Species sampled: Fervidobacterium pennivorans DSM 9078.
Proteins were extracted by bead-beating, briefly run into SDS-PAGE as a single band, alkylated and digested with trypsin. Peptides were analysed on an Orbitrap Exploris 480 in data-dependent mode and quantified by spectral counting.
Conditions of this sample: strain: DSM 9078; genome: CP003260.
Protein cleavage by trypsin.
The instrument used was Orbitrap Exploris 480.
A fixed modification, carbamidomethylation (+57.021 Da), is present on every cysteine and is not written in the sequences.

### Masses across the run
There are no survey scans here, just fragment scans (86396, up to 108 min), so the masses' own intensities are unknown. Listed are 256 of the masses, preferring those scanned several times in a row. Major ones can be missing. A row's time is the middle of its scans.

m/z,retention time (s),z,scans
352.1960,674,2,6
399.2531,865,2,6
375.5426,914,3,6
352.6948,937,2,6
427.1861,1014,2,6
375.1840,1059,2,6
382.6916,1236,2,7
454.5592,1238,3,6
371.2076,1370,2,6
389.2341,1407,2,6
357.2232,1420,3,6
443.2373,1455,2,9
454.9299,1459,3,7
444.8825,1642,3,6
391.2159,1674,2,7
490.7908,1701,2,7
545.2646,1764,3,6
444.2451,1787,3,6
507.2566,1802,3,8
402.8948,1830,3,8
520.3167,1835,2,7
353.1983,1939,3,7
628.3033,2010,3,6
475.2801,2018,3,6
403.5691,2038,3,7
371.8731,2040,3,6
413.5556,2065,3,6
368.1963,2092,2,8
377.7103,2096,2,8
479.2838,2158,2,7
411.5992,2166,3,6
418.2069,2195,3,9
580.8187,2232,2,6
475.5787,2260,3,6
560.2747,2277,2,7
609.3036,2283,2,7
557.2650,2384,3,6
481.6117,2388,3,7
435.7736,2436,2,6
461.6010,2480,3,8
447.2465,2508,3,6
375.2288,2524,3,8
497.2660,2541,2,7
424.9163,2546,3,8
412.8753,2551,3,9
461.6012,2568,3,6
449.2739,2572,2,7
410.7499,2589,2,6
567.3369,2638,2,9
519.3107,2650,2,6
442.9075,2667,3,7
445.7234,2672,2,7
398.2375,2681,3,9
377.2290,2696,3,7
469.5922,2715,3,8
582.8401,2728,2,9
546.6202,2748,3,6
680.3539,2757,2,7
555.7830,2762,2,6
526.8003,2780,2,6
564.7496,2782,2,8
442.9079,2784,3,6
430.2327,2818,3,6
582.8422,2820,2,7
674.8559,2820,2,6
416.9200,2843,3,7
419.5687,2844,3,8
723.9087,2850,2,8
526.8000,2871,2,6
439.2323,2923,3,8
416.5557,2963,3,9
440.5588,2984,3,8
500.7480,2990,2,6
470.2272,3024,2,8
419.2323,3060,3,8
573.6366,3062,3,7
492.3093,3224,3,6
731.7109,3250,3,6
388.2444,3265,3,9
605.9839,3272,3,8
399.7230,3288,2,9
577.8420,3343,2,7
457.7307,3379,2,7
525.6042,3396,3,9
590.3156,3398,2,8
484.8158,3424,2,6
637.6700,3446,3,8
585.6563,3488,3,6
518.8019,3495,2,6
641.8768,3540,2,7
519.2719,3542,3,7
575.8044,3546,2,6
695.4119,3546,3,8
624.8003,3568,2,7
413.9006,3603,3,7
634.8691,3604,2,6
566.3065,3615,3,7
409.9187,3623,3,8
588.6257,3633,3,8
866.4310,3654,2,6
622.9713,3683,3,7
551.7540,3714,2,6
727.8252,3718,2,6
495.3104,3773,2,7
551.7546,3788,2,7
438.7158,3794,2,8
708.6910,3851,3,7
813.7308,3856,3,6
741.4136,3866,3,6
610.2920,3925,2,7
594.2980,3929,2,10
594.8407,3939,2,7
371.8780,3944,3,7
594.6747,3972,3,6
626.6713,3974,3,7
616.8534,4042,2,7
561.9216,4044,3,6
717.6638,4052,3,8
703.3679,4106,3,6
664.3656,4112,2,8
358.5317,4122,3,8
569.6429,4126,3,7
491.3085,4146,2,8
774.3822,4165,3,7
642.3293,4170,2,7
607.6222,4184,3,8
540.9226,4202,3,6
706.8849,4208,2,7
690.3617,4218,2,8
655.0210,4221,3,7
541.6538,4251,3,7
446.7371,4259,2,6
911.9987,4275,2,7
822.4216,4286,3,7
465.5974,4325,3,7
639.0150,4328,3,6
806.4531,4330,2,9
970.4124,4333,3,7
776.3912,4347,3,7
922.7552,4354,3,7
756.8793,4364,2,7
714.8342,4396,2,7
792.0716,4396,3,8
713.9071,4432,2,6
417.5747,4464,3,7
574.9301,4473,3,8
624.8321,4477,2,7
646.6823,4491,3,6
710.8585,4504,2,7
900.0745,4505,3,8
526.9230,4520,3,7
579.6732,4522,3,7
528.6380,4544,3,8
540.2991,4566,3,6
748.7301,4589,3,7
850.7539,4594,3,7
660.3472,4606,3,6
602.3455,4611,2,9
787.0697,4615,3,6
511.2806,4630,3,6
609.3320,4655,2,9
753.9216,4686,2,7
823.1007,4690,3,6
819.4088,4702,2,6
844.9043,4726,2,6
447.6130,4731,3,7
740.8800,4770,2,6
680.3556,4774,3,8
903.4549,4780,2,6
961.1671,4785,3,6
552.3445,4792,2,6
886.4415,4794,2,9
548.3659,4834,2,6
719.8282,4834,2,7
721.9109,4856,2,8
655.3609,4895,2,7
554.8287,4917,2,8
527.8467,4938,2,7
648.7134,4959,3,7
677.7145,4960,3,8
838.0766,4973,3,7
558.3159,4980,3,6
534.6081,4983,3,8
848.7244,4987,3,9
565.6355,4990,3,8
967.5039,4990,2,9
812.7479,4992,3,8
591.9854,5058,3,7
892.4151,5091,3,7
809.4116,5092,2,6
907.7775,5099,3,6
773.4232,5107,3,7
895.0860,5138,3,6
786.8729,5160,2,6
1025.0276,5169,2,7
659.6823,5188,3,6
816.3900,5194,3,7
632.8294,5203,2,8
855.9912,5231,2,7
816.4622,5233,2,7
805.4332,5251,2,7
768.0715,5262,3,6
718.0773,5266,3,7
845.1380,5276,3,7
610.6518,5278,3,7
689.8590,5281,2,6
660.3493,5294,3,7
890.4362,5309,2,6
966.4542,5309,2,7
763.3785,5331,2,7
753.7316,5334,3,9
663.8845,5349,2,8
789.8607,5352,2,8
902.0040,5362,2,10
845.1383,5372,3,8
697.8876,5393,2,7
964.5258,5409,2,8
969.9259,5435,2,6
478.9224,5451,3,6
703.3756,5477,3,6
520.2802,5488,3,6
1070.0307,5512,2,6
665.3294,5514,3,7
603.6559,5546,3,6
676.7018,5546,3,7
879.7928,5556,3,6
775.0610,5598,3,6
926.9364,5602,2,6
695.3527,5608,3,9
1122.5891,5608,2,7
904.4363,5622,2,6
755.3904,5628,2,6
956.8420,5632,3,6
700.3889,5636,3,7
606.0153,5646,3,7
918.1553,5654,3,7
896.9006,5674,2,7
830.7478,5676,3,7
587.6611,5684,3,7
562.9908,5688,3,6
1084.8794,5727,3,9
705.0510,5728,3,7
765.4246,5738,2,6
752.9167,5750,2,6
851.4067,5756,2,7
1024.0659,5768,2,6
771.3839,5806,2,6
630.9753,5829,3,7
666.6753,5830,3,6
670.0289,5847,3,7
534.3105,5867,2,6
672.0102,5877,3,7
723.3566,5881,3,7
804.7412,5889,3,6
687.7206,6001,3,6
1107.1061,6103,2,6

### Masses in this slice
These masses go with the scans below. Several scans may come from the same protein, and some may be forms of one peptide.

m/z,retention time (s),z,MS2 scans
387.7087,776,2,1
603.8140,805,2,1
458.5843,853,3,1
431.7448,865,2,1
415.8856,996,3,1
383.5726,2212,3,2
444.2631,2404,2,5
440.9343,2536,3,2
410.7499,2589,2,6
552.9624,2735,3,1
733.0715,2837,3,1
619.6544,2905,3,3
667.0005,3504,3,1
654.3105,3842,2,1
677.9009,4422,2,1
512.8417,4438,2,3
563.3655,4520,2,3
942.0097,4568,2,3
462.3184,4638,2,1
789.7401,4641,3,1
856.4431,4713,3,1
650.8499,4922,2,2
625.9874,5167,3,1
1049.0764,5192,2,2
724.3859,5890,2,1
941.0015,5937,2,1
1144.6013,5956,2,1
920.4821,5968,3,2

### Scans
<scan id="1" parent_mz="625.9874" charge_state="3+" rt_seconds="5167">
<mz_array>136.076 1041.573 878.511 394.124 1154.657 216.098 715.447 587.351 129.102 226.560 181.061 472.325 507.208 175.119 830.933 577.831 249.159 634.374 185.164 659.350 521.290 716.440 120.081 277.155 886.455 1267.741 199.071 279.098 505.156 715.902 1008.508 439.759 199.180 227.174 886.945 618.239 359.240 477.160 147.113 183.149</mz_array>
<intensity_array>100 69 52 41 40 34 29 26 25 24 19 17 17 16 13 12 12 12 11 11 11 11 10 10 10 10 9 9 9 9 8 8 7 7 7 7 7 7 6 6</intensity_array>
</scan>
Labelled peaks: imm Y 136.076; y_1 175.119; b_2-NH3 199.071; internal LL-CO 199.180; b_2 216.098; internal LL 227.174; internal YL-CO 249.159; internal YL 277.155; internal DY 279.098; y_3 359.240; internal DDY 394.124; y_7 2+ 439.759; y_4 472.325; internal DDYL 507.208; y_8 2+ 521.290; y_9 2+ 577.831; y_5 587.351; y_10 2+ 634.374; y_6 715.447; y_11 2+ 715.902; y_13 2+ 830.933; y_7 878.511; y_14-NH3 2+ 886.455; y_8 1041.573; y_9 1154.657; y_10 1267.741
Proposed peptides:
* SQDDYLLYYKDLLAR: confident

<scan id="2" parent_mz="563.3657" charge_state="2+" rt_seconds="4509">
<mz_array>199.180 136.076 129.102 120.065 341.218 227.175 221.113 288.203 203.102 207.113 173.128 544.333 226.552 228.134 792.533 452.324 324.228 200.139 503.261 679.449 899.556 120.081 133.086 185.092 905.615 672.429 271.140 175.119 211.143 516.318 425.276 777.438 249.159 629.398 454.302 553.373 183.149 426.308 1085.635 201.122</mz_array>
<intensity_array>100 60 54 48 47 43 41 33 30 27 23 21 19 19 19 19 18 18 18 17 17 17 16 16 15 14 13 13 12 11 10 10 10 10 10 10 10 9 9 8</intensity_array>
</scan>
Labelled peaks: y_1 120.065; internal PI-CO 183.149; a_2 199.180; internal LN-CO 200.139; y_2-H2O 203.102; internal PI 211.143; y_2 221.113; b_2 227.175; internal LN 228.134; internal PIL 324.228; b_3 341.218; internal PILT 425.276; a_4 426.308; internal IKPI 452.324; b_4 454.302; y_5 544.333; y_6 672.429; b_6 679.449; b_7 792.533; y_8 899.556; b_8 905.615
Proposed peptides:
* LLNIKPILTT: confident

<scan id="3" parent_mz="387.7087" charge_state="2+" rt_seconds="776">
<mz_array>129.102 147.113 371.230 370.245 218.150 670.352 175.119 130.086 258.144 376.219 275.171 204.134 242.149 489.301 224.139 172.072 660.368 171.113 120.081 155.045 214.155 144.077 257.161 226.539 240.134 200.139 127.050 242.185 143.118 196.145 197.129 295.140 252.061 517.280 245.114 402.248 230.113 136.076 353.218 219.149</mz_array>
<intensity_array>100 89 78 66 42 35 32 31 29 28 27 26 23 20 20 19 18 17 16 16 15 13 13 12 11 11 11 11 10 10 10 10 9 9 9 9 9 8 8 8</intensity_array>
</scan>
Labelled peaks: y_1-H2O 129.102; y_1-NH3 130.086; a_2 144.077; y_1 147.113; b_2-NH3 155.045; b_2 172.072; y_2-H2O 257.161; y_2-NH3 258.144; y_2 275.171; y_3 376.219; y_4 489.301; y_6 660.368
Proposed peptides:
* NGNLTQK: confident

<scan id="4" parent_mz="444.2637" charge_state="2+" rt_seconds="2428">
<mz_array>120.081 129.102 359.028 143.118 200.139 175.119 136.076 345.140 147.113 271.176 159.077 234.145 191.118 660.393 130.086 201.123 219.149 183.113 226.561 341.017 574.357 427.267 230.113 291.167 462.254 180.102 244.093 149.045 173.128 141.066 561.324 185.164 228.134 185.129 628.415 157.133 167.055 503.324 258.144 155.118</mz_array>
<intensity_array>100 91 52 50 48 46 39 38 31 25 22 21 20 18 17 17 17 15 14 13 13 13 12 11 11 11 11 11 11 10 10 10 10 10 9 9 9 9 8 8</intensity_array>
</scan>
Labelled peaks: y_1-H2O 129.102; y_1-NH3 130.086; y_1 147.113; a_2 200.139; b_2 228.134; y_2 234.145; y_4 462.254; y_5 561.324; y_6 660.393
Proposed peptides:
* NIVVLDSK: confident

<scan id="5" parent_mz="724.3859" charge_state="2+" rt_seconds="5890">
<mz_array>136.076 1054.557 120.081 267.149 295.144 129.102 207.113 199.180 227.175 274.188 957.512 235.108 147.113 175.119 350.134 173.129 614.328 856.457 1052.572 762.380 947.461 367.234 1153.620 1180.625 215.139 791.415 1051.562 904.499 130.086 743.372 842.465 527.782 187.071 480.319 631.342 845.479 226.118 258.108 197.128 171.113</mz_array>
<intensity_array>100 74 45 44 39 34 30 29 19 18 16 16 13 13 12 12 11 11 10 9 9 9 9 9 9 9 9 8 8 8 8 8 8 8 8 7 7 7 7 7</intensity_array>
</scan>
Labelled peaks: imm F 120.081; imm Y 136.076; y_1 175.119; internal VP 197.128; internal TL 215.139; a_2 267.149; b_2 295.144; y_8 2+ 527.782; y_4 614.328; y_5 743.372; y_6 856.457; y_7 957.512; y_8 1054.557; y_9 1153.620
Proposed peptides:
* FFVPTLEYLYR: confident

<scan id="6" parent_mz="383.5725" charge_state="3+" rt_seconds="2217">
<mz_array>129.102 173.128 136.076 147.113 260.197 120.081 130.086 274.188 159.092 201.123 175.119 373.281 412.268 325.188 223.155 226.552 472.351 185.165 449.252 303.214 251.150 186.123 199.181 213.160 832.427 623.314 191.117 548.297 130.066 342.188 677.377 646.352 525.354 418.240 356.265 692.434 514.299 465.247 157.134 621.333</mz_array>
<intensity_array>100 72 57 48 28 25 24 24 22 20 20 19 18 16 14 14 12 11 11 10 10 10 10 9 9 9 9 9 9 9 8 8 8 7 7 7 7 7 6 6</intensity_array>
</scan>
Labelled peaks: y_1-H2O 129.102; y_1-NH3 130.086; imm Y 136.076; y_1 147.113; a_2 173.128; internal VL-CO 185.165; b_2 201.123; internal VL 213.160; y_2 260.197; y_3 373.281; y_4 472.351; b_5 514.299; y_6 692.434
Proposed peptides:
* SIKQGYVLLK: confident

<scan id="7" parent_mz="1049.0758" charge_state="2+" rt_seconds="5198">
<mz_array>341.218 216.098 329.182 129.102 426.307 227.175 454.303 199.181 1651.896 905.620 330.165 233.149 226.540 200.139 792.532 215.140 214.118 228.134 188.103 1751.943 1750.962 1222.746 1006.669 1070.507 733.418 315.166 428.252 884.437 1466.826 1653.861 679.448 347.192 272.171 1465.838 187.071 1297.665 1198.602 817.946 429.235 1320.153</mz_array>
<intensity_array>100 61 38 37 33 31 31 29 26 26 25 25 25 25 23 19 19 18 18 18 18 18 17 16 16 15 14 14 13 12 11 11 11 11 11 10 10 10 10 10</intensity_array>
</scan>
Compared with scan 2, the neutral mass is about 971.42 Da heavier. Shared peaks include scan 2's b_2, b_3, b_4, b_6, b_7 and b_8.
Labelled peaks: internal EG 187.071; internal NT-CO 188.103; a_2 199.181; internal LN-CO 200.139; internal VN 214.118; y_2-H2O 215.140; internal NT 216.098; b_2 227.175; internal LN 228.134; y_2 233.149; internal VNT 315.166; y_3-H2O 329.182; y_3-NH3 330.165; b_3 341.218; y_3 347.192; a_4 426.307; y_4-H2O 428.252; y_4-NH3 429.235; b_4 454.303; b_6 679.448; b_13 2+ 733.418; b_7 792.532; b_15-NH3 2+ 817.946; b_8 905.620; b_9 1006.669; b_11 1222.746; b_13 1465.838; b_15 1651.896; b_16 1750.962
Proposed peptides:
* LLNIKPILTTDNEGEVNTL: confident

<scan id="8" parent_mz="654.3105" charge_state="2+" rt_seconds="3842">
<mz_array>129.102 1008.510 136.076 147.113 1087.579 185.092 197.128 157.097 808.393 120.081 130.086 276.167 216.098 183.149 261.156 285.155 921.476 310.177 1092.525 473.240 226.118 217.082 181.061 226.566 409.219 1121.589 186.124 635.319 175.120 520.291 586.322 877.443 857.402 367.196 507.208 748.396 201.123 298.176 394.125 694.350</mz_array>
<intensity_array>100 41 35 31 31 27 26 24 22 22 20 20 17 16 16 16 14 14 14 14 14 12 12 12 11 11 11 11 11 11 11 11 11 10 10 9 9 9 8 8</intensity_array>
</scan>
Compared with scan 1, the neutral mass is about 568.33 Da lighter. Shared peaks include scan 1's b_2. Moved by the same mass: scan 1's y_6 to 147.113 (y_1 here), y_7 to 310.177 (y_2 here), y_8 to 473.240 (y_3 here), y_9 to 586.322 (y_4 here).
Labelled peaks: y_1-H2O 129.102; y_1-NH3 130.086; imm Y 136.076; y_1 147.113; b_2 216.098; y_2 310.177; internal DDY 394.125; y_3 473.240; internal DDYL 507.208; y_4 586.322; y_8 1092.525
Proposed peptides:
* SQDDYLLYYK: confident

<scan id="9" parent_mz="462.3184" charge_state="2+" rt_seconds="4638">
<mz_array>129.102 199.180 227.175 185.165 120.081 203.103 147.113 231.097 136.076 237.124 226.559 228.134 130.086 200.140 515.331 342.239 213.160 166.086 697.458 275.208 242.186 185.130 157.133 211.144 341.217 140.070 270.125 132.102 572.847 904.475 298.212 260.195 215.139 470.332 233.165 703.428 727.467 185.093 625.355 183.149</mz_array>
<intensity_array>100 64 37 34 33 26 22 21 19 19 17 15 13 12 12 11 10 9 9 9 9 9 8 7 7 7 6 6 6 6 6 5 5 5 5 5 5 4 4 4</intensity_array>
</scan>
Against scan 2, the neutral mass is about 202.09 Da lighter. Recurring here: scan 2's b_2 and b_3. Moved by the same mass: scan 2's y_5 to 342.239 (y_3 here), y_6 to 470.332 (y_4 here), y_8 to 697.458 (y_6 here).
Labelled peaks: y_1 132.102; a_2 199.180; b_2 227.175; b_3 341.217; y_3 342.239; y_4 470.332; y_6 697.458
Proposed peptides:
* LLNIKPIL: confident

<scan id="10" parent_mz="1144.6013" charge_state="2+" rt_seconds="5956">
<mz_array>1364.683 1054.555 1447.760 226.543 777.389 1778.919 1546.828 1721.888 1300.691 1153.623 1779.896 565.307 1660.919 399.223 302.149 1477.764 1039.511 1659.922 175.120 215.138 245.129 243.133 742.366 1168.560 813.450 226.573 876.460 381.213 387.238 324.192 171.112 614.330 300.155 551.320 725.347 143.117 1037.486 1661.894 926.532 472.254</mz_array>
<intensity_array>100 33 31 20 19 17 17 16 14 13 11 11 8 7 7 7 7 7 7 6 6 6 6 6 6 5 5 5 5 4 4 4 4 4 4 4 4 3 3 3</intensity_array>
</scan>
Compared with scan 5, this peptide measures about 840.43 Da heavier. Recurring here: that scan's y_1, y_4, y_8 and y_9.
Labelled peaks: a_2 143.117; b_2 171.112; y_1 175.120; b_3 300.155; y_4 614.330; b_7-NH3 725.347; b_7 742.366; y_8 1054.555; y_9 1153.623; y_10 1300.691; y_11 1447.760; y_12 1546.828; y_13 1659.922; y_13 M+1 1660.919
Proposed peptides:
* AVENSQLVFFVPTLEYLYR: confident

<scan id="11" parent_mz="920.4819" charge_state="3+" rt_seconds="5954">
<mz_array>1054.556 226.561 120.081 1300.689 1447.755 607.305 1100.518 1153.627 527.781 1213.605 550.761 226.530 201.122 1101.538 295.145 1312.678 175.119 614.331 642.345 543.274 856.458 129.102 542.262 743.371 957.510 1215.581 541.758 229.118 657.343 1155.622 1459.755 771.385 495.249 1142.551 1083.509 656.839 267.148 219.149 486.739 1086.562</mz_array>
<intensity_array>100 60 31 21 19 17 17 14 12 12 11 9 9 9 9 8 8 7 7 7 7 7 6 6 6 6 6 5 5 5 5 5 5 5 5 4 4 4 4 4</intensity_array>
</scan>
Against scan 10, the neutral mass is about 471.24 Da heavier. The peaks in common include scan 10's y_1, y_4, y_8, y_9, y_10 and y_11. Moved by the same mass: that scan's b_2 to 642.345 (b_6 here), b_3 to 771.385 (b_7 here), b_7 to 1213.605 (b_11 here).
Labelled peaks: imm F 120.081; y_1 175.119; a_2 201.122; b_2 229.118; internal FF-CO 267.148; internal FF 295.145; b_9 2+ 486.739; y_8 2+ 527.781; b_10-H2O 2+ 541.758; b_10-H2O 2+ M+1 542.262; b_5 543.274; b_10 2+ 550.761; b_11 2+ 607.305; y_4 614.331; b_6 642.345; b_12 2+ 656.839; b_12 2+ M+1 657.343; y_5 743.371; b_7 771.385; y_6 856.458; y_7 957.510; y_8 1054.556; b_10-NH3 1083.509; b_10 1100.518; y_9 1153.627; b_11 1213.605; y_10 1300.689; b_12 1312.678; y_11 1447.755; b_13 1459.755
Proposed peptides:
* DIDKAVENSQLVFFVPTLEYLYR: confident

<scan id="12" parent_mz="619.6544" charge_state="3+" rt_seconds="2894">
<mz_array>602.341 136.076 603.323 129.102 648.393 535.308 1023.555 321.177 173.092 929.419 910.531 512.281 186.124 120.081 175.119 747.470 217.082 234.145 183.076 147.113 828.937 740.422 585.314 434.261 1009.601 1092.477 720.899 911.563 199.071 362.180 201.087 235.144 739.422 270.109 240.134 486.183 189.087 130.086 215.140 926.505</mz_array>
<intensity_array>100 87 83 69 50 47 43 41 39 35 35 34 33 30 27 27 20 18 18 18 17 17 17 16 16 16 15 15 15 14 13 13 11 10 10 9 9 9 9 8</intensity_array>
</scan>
Labelled peaks: y_1-H2O 129.102; y_1-NH3 130.086; imm Y 136.076; y_1 147.113; a_2 173.092; b_2-H2O 183.076; internal SE-CO 189.087; internal SE-H2O 199.071; b_2 201.087; internal IT 215.140; internal SE 217.082; y_2 234.145; b_3-H2O 270.109; y_3 321.177; y_4 434.261; b_5-H2O 486.183; y_5 535.308; y_6 648.393; y_13 2+ 720.899; y_15 2+ 828.937; y_8 910.531; b_9-H2O 929.419; y_9 1009.601; b_10-H2O 1092.477
Proposed peptides:
* EASESSEKVYVITISSK: tentative
* EASESSEKVYVLTISSK: tentative

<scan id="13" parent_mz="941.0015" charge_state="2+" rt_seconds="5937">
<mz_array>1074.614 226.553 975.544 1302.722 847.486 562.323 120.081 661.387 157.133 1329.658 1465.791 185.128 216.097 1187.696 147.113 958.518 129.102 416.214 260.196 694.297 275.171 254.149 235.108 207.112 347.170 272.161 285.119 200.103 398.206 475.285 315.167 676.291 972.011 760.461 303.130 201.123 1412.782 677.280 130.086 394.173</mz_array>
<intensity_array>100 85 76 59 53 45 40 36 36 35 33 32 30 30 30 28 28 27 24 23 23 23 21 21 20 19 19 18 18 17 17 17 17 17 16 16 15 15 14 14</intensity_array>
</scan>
Labelled peaks: y_1-H2O 129.102; y_1-NH3 130.086; y_1 147.113; b_2 201.123; internal NT 216.097; y_3 275.171; internal SNT-H2O 285.119; internal SNT 303.130; b_3 315.167; b_4-H2O 398.206; b_4 416.214; y_5 475.285; y_6 562.323; y_7 661.387; b_6-H2O 676.291; b_6-NH3 677.280; b_6 694.297; y_8 760.461; y_9 847.486; y_10-NH3 958.518; y_10 975.544; y_11 1074.614; y_12 1187.696; y_13 1302.722; y_14 1465.791
Proposed peptides:
* LSNTYDIVQSVVSSLGAK: tentative
* LSNTYDLVQSVVSSLGAK: tentative

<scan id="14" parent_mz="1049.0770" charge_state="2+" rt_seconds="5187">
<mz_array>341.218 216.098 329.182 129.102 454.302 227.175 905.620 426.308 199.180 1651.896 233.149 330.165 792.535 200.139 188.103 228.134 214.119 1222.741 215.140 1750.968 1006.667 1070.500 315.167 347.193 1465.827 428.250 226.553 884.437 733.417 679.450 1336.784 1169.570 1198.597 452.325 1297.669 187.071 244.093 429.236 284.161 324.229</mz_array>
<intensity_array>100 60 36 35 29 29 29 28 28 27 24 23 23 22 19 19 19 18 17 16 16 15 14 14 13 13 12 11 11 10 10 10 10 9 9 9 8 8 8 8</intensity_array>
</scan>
Same precursor as scan 7 and at about the same time. Shared peaks include scan 7's b_9, b_11, b_13, b_13 2+, b_15, b_16, y_2 and y_3.
Labelled peaks: internal EG 187.071; internal NT-CO 188.103; a_2 199.180; internal LN-CO 200.139; internal VN 214.119; y_2-H2O 215.140; internal NT 216.098; b_2 227.175; internal LN 228.134; y_2 233.149; internal NE 244.093; internal VNT 315.167; internal PIL 324.229; y_3-H2O 329.182; y_3-NH3 330.165; b_3 341.218; y_3 347.193; a_4 426.308; y_4-H2O 428.250; y_4-NH3 429.236; internal IKPI 452.325; b_4 454.302; b_6 679.450; b_13 2+ 733.417; b_7 792.535; b_8 905.620; b_9 1006.667; b_11 1222.741; b_12 1336.784; b_13 1465.827; b_15 1651.896; b_16 1750.968
Proposed peptides:
* LLNIKPILTTDNEGEVNTL: confident

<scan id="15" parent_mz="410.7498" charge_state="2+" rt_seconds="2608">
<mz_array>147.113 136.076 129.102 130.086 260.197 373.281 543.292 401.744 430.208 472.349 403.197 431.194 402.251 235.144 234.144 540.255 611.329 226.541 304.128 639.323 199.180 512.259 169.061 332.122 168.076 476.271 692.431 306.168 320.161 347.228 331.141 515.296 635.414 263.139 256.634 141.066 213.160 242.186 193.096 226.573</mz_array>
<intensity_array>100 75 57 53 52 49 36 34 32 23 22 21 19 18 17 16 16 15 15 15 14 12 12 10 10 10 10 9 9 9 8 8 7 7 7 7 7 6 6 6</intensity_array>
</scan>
Compared with scan 6, the neutral mass is about 328.21 Da lighter. Recurring here: that scan's y_1, y_2, y_3, y_4 and y_6.
Labelled peaks: y_1-H2O 129.102; y_1-NH3 130.086; imm Y 136.076; y_1 147.113; b_2-H2O 168.076; b_2-NH3 169.061; internal VL 213.160; internal YV-CO 235.144; y_2-H2O 242.186; y_2 260.197; internal YV 263.139; internal GYV 320.161; b_3-H2O 331.141; b_3-NH3 332.122; y_3 373.281; prec-H2O 2+ 401.744; b_4-H2O 430.208; b_4-NH3 431.194; y_4 472.349; b_5-H2O 543.292; y_5 635.414; y_6 692.431
Proposed peptides:
* QGYVLLK: confident

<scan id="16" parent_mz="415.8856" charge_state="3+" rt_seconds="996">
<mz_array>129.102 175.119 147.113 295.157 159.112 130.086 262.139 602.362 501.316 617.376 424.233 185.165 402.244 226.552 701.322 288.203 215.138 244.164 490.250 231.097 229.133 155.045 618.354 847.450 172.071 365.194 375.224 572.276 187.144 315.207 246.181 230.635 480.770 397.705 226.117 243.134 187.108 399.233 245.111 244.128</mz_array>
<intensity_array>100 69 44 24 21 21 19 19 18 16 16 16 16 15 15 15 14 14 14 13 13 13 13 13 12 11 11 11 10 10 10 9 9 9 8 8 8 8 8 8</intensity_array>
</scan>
Against scan 3, the neutral mass is about 471.23 Da heavier. Recurring here: that scan's b_2 and y_1. Shifted by that mass: scan 3's y_3 to 847.450 (y_7 here).
Labelled peaks: y_1-H2O 129.102; y_1-NH3 130.086; y_1 147.113; b_2-NH3 155.045; b_2 172.071; y_2-H2O 244.128; y_2-NH3 245.111; y_2 262.139; y_6-NH3 2+ 365.194; y_3 375.224; y_7 2+ 424.233; y_8 2+ 480.770; y_4 490.250; y_7 847.450
Proposed peptides:
* NGNLTQKDIDK: confident

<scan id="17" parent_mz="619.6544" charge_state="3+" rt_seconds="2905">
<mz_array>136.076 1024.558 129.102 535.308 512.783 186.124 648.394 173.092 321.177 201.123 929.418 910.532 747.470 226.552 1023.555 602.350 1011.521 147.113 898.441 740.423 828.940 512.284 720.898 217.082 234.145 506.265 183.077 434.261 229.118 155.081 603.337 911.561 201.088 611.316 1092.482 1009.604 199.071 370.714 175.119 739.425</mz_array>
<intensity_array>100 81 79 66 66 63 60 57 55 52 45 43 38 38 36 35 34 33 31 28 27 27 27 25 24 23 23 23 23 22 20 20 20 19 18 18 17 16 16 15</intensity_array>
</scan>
Labelled peaks: y_1-H2O 129.102; imm Y 136.076; y_1 147.113; a_2 173.092; b_2-H2O 183.077; internal SE-H2O 199.071; b_2 201.088; internal IS 201.123; internal SE 217.082; y_2 234.145; y_3 321.177; y_4 434.261; y_5 535.308; y_6 648.394; y_13 2+ 720.898; y_7 747.470; y_15 2+ 828.940; y_8 910.532; b_9-H2O 929.418; y_9 1009.604; b_10-H2O 1092.482
Proposed peptides:
* EASESSEKVYVITISSK: tentative
* EASESSEKVYVLTISSK: tentative

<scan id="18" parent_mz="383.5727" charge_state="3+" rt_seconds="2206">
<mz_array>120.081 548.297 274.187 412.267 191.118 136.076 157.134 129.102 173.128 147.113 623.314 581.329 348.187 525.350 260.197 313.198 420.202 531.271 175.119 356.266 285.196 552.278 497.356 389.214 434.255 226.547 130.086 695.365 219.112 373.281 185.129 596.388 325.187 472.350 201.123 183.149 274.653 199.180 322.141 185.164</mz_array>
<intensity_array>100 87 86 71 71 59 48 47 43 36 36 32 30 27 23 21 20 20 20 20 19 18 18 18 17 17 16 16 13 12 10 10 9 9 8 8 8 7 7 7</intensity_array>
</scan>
The same precursor as scan 6 and at about the same time. Recurring here: that scan's b_2, y_1, y_2, y_3 and y_4.
Labelled peaks: y_1-H2O 129.102; y_1-NH3 130.086; imm Y 136.076; y_1 147.113; a_2 173.128; b_2 201.123; y_2 260.197; y_3 373.281; y_4 472.350
Proposed peptides:
* SIKQGYVLLK: fairly confident

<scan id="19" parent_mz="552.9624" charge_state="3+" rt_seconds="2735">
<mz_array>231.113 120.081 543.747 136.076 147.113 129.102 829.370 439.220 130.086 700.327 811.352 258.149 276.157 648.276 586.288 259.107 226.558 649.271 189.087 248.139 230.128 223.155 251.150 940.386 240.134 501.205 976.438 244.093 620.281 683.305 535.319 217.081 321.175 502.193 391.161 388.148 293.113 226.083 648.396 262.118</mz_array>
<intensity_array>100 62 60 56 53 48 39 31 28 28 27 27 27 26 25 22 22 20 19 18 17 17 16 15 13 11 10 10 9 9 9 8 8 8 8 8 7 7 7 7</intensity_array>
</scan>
Labelled peaks: y_1-H2O 129.102; y_1-NH3 130.086; imm Y 136.076; y_1 147.113; a_2 189.087; b_2 217.081; y_3 321.175; y_5 535.319; b_6 648.276; y_6 648.396
Proposed peptides:
* SESSEKVYVITISSK: doubtful
* SESSEKVYVLTISSK: doubtful

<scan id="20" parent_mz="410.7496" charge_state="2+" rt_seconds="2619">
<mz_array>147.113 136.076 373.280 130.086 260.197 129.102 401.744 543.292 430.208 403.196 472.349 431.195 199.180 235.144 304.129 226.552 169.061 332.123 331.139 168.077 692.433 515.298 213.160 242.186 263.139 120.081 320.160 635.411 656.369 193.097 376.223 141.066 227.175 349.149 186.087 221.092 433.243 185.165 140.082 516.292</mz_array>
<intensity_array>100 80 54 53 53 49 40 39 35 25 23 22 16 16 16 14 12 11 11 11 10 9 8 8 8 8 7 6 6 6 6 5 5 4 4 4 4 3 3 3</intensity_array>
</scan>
The same precursor as scan 15 and at about the same time. The peaks in common include scan 15's y_1, y_2, y_3, y_4, y_5 and y_6.
Labelled peaks: y_1-H2O 129.102; y_1-NH3 130.086; imm Y 136.076; y_1 147.113; b_2-H2O 168.077; b_2-NH3 169.061; internal VL-CO 185.165; b_2 186.087; internal GY-CO 193.097; internal LL-CO 199.180; internal VL 213.160; internal GY 221.092; internal LL 227.175; internal YV-CO 235.144; y_2-H2O 242.186; y_2 260.197; internal YV 263.139; internal GYV 320.160; b_3-H2O 331.139; b_3-NH3 332.123; b_3 349.149; y_3 373.280; internal YVL 376.223; prec-H2O 2+ 401.744; b_4-H2O 430.208; b_4-NH3 431.195; internal GYVL 433.243; y_4 472.349; b_5-H2O 543.292; y_5 635.411; y_6 692.433
Proposed peptides:
* QGYVLLK: confident

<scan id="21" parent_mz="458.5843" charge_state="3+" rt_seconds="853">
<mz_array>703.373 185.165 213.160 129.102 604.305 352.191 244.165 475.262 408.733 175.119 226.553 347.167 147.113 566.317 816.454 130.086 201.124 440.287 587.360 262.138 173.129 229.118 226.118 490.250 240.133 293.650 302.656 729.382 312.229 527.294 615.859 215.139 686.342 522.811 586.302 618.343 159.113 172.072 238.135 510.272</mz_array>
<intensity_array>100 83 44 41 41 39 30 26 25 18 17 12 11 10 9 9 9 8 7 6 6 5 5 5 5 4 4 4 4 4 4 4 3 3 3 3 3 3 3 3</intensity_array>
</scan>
Relative to scan 16, this peptide measures about 128.10 Da heavier. Recurring here: scan 16's y_1, y_2 and y_4.
Labelled peaks: y_1-H2O 129.102; y_1-NH3 130.086; y_1 147.113; b_2-NH3 226.118; y_2 262.138; y_4 490.250; b_5-NH3 510.272; b_5 527.294; y_5 618.343; y_6-NH3 729.382
Proposed peptides:
* KNGNLTQKDIDK: fairly confident
Likely also present: VIVEKGDR, 2+, precursor 458.27. Ions: y_1 175.119; b_2 213.160; b_3 312.229; y_3 347.167; y_4 475.262; y_5 604.305; y_6 703.373; y_7 816.454

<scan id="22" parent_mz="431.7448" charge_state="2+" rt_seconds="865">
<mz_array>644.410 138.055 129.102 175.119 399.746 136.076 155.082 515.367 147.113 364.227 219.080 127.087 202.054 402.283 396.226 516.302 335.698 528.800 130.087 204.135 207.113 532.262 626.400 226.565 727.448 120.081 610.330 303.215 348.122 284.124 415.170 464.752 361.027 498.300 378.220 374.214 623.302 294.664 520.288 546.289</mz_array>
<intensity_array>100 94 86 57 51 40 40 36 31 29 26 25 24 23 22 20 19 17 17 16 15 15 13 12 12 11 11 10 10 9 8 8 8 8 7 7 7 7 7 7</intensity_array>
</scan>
Labelled peaks: y_1-H2O 129.102; y_1-NH3 130.087; y_1 147.113; b_2-CH4SO 155.082; b_2 219.080; b_3-CH4SO 284.124; y_2 303.215; b_3 348.122; y_6-CH4SO 2+ 364.227; y_6 2+ 396.226; prec-CH4SO 2+ 399.746; y_3 402.283; y_4 515.367; y_5-H2O 626.400; y_5 644.410; y_6-CH4SO 727.448
Proposed peptides:
* AM[Oxidation]ELVRK: confident

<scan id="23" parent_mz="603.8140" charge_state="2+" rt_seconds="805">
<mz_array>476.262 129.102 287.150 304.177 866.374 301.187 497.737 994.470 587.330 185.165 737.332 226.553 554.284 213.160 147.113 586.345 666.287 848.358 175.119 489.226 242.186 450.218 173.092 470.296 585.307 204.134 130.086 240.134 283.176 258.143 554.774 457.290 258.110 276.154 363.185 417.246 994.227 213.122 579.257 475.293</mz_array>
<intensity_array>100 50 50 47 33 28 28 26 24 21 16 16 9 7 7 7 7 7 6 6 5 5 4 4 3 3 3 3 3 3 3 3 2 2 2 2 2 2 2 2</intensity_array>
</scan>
Labelled peaks: y_1-H2O 129.102; y_1-NH3 130.086; y_1 147.113; a_2 185.165; b_2 213.160; y_2-H2O 258.143; y_2 276.154; y_3 363.185; y_4 450.218; b_4 470.296; y_9-NH3 2+ 489.226; y_9 2+ 497.737; y_10 2+ 554.284; y_5 579.257; y_6 666.287; y_7 737.332; y_8-H2O 848.358; y_8 866.374; y_9 994.470
Proposed peptides:
* VLKEASESSEK: confident

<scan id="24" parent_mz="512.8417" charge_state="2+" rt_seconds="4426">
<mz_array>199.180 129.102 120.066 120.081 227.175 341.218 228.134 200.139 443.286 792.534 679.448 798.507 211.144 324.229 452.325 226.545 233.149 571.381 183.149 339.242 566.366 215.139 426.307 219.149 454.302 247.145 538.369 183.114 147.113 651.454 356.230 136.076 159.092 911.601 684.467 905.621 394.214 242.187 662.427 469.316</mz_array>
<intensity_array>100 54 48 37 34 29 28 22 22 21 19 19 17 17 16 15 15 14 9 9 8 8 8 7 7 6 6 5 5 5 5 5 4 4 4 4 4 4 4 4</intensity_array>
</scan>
Against scan 9, this peptide measures about 101.05 Da heavier. Recurring here: scan 9's b_2 and b_3. Shifted by that mass: scan 9's y_1 to 233.149 (y_2 here), y_3 to 443.286 (y_4 here), y_4 to 571.381 (y_5 here), y_6 to 798.507 (y_7 here).
Labelled peaks: y_1 120.066; internal PI-CO 183.149; a_2 199.180; internal LN-CO 200.139; internal PI 211.144; y_2-H2O 215.139; b_2 227.175; internal LN 228.134; y_2 233.149; internal IK 242.187; internal PIL 324.229; internal IKP 339.242; b_3 341.218; internal NIK 356.230; a_4 426.307; y_4 443.286; internal IKPI 452.325; b_4 454.302; internal LNIK 469.316; y_5 571.381; a_6 651.454; b_6-NH3 662.427; b_6 679.448; y_6 684.467; b_7 792.534; y_7 798.507; b_8 905.621
Proposed peptides:
* LLNIKPILT: confident

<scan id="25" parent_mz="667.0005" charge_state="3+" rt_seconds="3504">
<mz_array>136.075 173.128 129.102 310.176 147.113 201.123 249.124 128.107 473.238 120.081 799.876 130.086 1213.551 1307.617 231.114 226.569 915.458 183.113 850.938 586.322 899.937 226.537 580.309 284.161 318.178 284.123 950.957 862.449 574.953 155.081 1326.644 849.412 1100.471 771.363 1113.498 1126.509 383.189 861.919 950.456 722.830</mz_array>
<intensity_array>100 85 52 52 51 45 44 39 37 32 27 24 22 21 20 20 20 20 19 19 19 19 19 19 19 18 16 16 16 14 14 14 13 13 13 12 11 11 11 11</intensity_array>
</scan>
Compared with scan 8, the neutral mass is about 691.37 Da heavier. Recurring here: that scan's y_1, y_2, y_3 and y_4.
Labelled peaks: y_1-H2O 129.102; y_1-NH3 130.086; imm Y 136.075; y_1 147.113; internal GP 155.081; a_2 173.128; b_2-H2O 183.113; b_2 201.123; b_3-H2O 284.161; y_2 310.176; y_3 473.238; y_4 586.322; y_12 2+ 771.363; y_13 2+ 799.876; y_14 2+ 849.412; y_15 2+ 899.937; y_16 2+ 950.456; y_16 2+ M+1 950.957; y_10 1307.617
Proposed peptides:
* VTTVGPHSQDDYLLYYK: confident

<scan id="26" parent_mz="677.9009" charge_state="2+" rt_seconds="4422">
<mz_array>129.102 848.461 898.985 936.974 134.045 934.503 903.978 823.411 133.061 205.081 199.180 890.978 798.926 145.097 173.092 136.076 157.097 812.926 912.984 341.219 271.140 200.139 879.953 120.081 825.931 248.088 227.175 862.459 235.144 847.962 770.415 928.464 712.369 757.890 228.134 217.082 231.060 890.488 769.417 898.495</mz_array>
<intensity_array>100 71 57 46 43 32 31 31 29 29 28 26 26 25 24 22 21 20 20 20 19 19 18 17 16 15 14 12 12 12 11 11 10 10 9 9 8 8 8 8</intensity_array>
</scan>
Labelled peaks: y_1 133.061; a_2 199.180; b_2 227.175; y_2-NH3 231.060; y_2 248.088; b_3 341.219
Proposed peptides:
* LLNIKPILTTDN: tentative

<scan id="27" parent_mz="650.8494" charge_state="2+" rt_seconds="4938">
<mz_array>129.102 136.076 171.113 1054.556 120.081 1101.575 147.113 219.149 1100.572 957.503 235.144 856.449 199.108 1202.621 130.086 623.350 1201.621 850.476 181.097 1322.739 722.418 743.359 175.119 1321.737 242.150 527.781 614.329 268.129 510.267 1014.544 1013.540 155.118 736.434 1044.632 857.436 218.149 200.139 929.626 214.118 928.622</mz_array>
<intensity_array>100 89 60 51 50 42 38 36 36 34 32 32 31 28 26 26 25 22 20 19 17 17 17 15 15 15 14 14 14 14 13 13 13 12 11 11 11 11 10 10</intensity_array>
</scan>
Against scan 5, this peptide measures about 147.07 Da lighter. Shared peaks include scan 5's y_1, y_4, y_6, y_7, y_8 and y_8 2+.
Labelled peaks: imm F 120.081; imm Y 136.076; y_1 175.119; a_2 219.149; y_8 2+ 527.781; y_4 614.329; y_6 856.449; y_7 957.503; y_8 1054.556
Proposed peptides:
* FVPTLEYLYR: confident

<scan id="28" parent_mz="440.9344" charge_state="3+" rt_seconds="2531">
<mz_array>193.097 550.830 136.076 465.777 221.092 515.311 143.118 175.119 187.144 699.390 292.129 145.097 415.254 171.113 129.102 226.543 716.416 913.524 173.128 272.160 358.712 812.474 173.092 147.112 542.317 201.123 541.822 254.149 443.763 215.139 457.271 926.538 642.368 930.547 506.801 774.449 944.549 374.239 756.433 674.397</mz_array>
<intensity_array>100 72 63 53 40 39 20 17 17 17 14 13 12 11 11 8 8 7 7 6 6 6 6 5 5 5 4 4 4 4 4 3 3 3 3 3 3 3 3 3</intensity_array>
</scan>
Labelled peaks: y_1-H2O 129.102; imm Y 136.076; a_2 145.097; y_1 147.112; b_2 173.092; y_3 2+ 187.144
Proposed peptides:
* TASIKQGYVLLK: fairly confident

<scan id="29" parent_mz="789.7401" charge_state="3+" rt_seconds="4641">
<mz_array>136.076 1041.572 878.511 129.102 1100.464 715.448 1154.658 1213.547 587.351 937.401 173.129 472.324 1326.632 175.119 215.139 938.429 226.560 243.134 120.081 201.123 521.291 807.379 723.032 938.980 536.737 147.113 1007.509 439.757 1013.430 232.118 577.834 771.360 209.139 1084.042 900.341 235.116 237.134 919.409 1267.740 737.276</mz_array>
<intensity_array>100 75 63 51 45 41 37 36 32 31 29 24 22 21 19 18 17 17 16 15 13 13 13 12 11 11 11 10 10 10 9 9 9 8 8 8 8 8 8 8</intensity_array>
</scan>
Relative to scan 1, the neutral mass is about 491.26 Da heavier. The peaks in common include that scan's y_6, y_7, y_7 2+, y_8, y_8 2+, y_9, y_9 2+ and y_10.
Labelled peaks: imm Y 136.076; a_2 173.129; y_1 175.119; b_2 201.123; internal PH 235.116; y_7 2+ 439.757; y_4 472.324; y_8 2+ 521.291; y_9 2+ 577.834; y_5 587.351; y_6 715.448; y_18 3+ 723.032; y_7 878.511; b_9 937.401; y_8 1041.572; y_18 2+ 1084.042; b_10 1100.464; y_9 1154.658; b_11 1213.547; y_10 1267.740; b_12 1326.632
Proposed peptides:
* TVGPHSQDDYLLYYKDLLAR: confident

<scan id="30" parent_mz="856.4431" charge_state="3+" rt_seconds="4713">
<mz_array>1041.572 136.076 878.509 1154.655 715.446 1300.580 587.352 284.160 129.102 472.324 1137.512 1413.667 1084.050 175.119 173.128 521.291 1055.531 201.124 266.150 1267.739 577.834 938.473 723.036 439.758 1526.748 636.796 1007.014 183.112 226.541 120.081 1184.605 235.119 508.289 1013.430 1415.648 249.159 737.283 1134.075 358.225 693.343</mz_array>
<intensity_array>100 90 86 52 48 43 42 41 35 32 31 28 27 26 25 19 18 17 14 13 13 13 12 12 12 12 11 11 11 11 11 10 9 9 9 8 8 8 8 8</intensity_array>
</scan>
Relative to scan 29, the neutral mass is about 200.11 Da heavier. Recurring here: scan 29's y_7, y_7 2+, y_8, y_8 2+, y_9, y_9 2+, y_10 and y_18 2+. Shifted by that mass: scan 29's b_9 to 1137.512 (b_11 here), b_10 to 1300.580 (b_12 here), b_11 to 1413.667 (b_13 here), b_12 to 1526.748 (b_14 here).
Labelled peaks: imm Y 136.076; a_2 173.128; y_1 175.119; b_2-H2O 183.112; b_2 201.124; internal PH 235.119; b_3-H2O 284.160; y_6 2+ 358.225; y_7 2+ 439.758; y_4 472.324; y_8 2+ 521.291; y_9 2+ 577.834; y_5 587.352; y_6 715.446; y_7 878.509; y_15 2+ 938.473; y_16 2+ 1007.014; y_8 1041.572; y_17 2+ 1055.531; y_18 2+ 1084.050; b_11 1137.512; y_9 1154.655; y_10 1267.739; b_12 1300.580; b_13 1413.667; b_14 1526.748
Proposed peptides:
* VTTVGPHSQDDYLLYYKDLLAR: confident

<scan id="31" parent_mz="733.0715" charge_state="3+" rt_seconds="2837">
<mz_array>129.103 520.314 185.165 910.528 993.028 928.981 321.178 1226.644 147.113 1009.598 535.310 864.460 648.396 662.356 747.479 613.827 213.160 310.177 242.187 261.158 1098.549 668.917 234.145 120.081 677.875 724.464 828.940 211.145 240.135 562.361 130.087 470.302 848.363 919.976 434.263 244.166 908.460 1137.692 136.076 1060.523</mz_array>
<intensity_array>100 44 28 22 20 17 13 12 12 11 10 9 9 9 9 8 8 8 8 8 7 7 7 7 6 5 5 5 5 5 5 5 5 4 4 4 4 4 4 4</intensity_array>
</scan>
Labelled peaks: y_1-H2O 129.103; y_1-NH3 130.087; imm Y 136.076; y_1 147.113; a_2 185.165; b_2 213.160; y_2 234.145; internal LK 242.187; y_3 321.178; y_4 434.263; b_4 470.302; y_5 535.310; y_6 648.396; y_18 3+ 662.356; y_15 2+ 828.940; y_16 2+ 864.460; y_8 910.528; y_17-H2O 2+ 919.976; y_17 2+ 928.981; y_18 2+ 993.028; y_9 1009.598; b_10 1060.523; y_10 1137.692
Proposed peptides:
* VLKEASESSEKVYVITISSK: tentative
* VLKEASESSEKVYVLTISSK: tentative

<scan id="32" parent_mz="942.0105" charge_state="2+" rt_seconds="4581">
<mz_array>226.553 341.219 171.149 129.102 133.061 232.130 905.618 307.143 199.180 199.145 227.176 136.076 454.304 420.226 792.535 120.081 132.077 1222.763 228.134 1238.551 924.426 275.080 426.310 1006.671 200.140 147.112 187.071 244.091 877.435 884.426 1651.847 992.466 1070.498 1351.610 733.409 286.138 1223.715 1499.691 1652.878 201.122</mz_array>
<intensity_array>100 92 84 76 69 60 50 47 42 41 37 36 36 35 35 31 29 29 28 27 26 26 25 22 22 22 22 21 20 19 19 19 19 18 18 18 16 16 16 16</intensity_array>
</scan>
Compared with scan 7, the neutral mass is about 214.13 Da lighter. Shared peaks include that scan's b_2, b_3, b_4, b_7, b_8, b_9 and b_13 2+. Moved by the same mass: that scan's y_3 to 133.061 (y_1 here).
Labelled peaks: y_1 133.061; a_2 199.180; b_2 227.176; y_2 232.130; internal GEV 286.138; b_3 341.219; a_4 426.310; b_4 454.304; b_13 2+ 733.409; b_7 792.535; b_8 905.618; b_9 1006.671
Proposed peptides:
* LLNIKPILTTDNEGEVN: confident

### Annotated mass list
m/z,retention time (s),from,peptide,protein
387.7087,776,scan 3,NGNLTQK,"EDD domain protein, DegV family (H9UBW1)"
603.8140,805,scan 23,VLKEASESSEK,"EDD domain protein, DegV family (H9UBW1)"
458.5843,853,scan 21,KNGNLTQKDIDK,"EDD domain protein, DegV family (H9UBW1)"
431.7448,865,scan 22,AM[Oxidation]ELVRK,"EDD domain protein, DegV family (H9UBW1)"
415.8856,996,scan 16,NGNLTQKDIDK,"EDD domain protein, DegV family (H9UBW1)"
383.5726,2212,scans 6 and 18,SIKQGYVLLK,"EDD domain protein, DegV family (H9UBW1)"
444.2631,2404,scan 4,NIVVLDSK,"EDD domain protein, DegV family (H9UBW1)"
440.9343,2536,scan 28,TASIKQGYVLLK,"EDD domain protein, DegV family (H9UBW1)"
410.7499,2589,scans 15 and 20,QGYVLLK,"EDD domain protein, DegV family (H9UBW1)"
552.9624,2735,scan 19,SESSEKVYVITISSK (only a guess),"EDD domain protein, DegV family (H9UBW1), if the peptide is right"
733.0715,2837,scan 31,VLKEASESSEKVYVITISSK (I or L uncertain),"EDD domain protein, DegV family (H9UBW1)"
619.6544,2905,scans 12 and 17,EASESSEKVYVITISSK (I or L uncertain),"EDD domain protein, DegV family (H9UBW1)"
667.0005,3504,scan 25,VTTVGPHSQDDYLLYYK,recF
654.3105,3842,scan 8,SQDDYLLYYK,recF
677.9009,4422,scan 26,LLNIKPILTTDN (uncertain),"EDD domain protein, DegV family (H9UBW1), if the peptide is right"
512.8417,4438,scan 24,LLNIKPILT,"EDD domain protein, DegV family (H9UBW1)"
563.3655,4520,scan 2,LLNIKPILTT,"EDD domain protein, DegV family (H9UBW1)"
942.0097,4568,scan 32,LLNIKPILTTDNEGEVN,"EDD domain protein, DegV family (H9UBW1)"
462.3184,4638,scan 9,LLNIKPIL,"EDD domain protein, DegV family (H9UBW1)"
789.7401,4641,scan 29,TVGPHSQDDYLLYYKDLLAR,recF
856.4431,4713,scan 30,VTTVGPHSQDDYLLYYKDLLAR,recF
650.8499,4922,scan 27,FVPTLEYLYR,"EDD domain protein, DegV family (H9UBW1)"
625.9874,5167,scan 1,SQDDYLLYYKDLLAR,recF
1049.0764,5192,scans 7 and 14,LLNIKPILTTDNEGEVNTL,"EDD domain protein, DegV family (H9UBW1)"
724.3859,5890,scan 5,FFVPTLEYLYR,"EDD domain protein, DegV family (H9UBW1)"
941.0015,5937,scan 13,LSNTYDIVQSVVSSLGAK (I or L uncertain),"EDD domain protein, DegV family (H9UBW1)"
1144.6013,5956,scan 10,AVENSQLVFFVPTLEYLYR,"EDD domain protein, DegV family (H9UBW1)"
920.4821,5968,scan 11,DIDKAVENSQLVFFVPTLEYLYR,"EDD domain protein, DegV family (H9UBW1)"

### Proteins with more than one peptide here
- Scans 1, 8, 25, 29 and 30: 5 peptides of DNA replication and repair protein RecF (recF, H9UDK5). These scans cover residues 243-264 of its 342 residues.
- Scans 2, 3, 4, 5, 6, 7, 9, 10, 11, 12, 13, 14, 15, 16, 17, 18, 20, 21, 22, 23, 24, 27, 28, 31 and 32: 21 peptides of EDD domain protein, DegV family (Ferpe_0892, H9UBW1). These scans cover residues 70-164 and 178-196 of its 282 residues. Scans 19 and 26 may belong here too.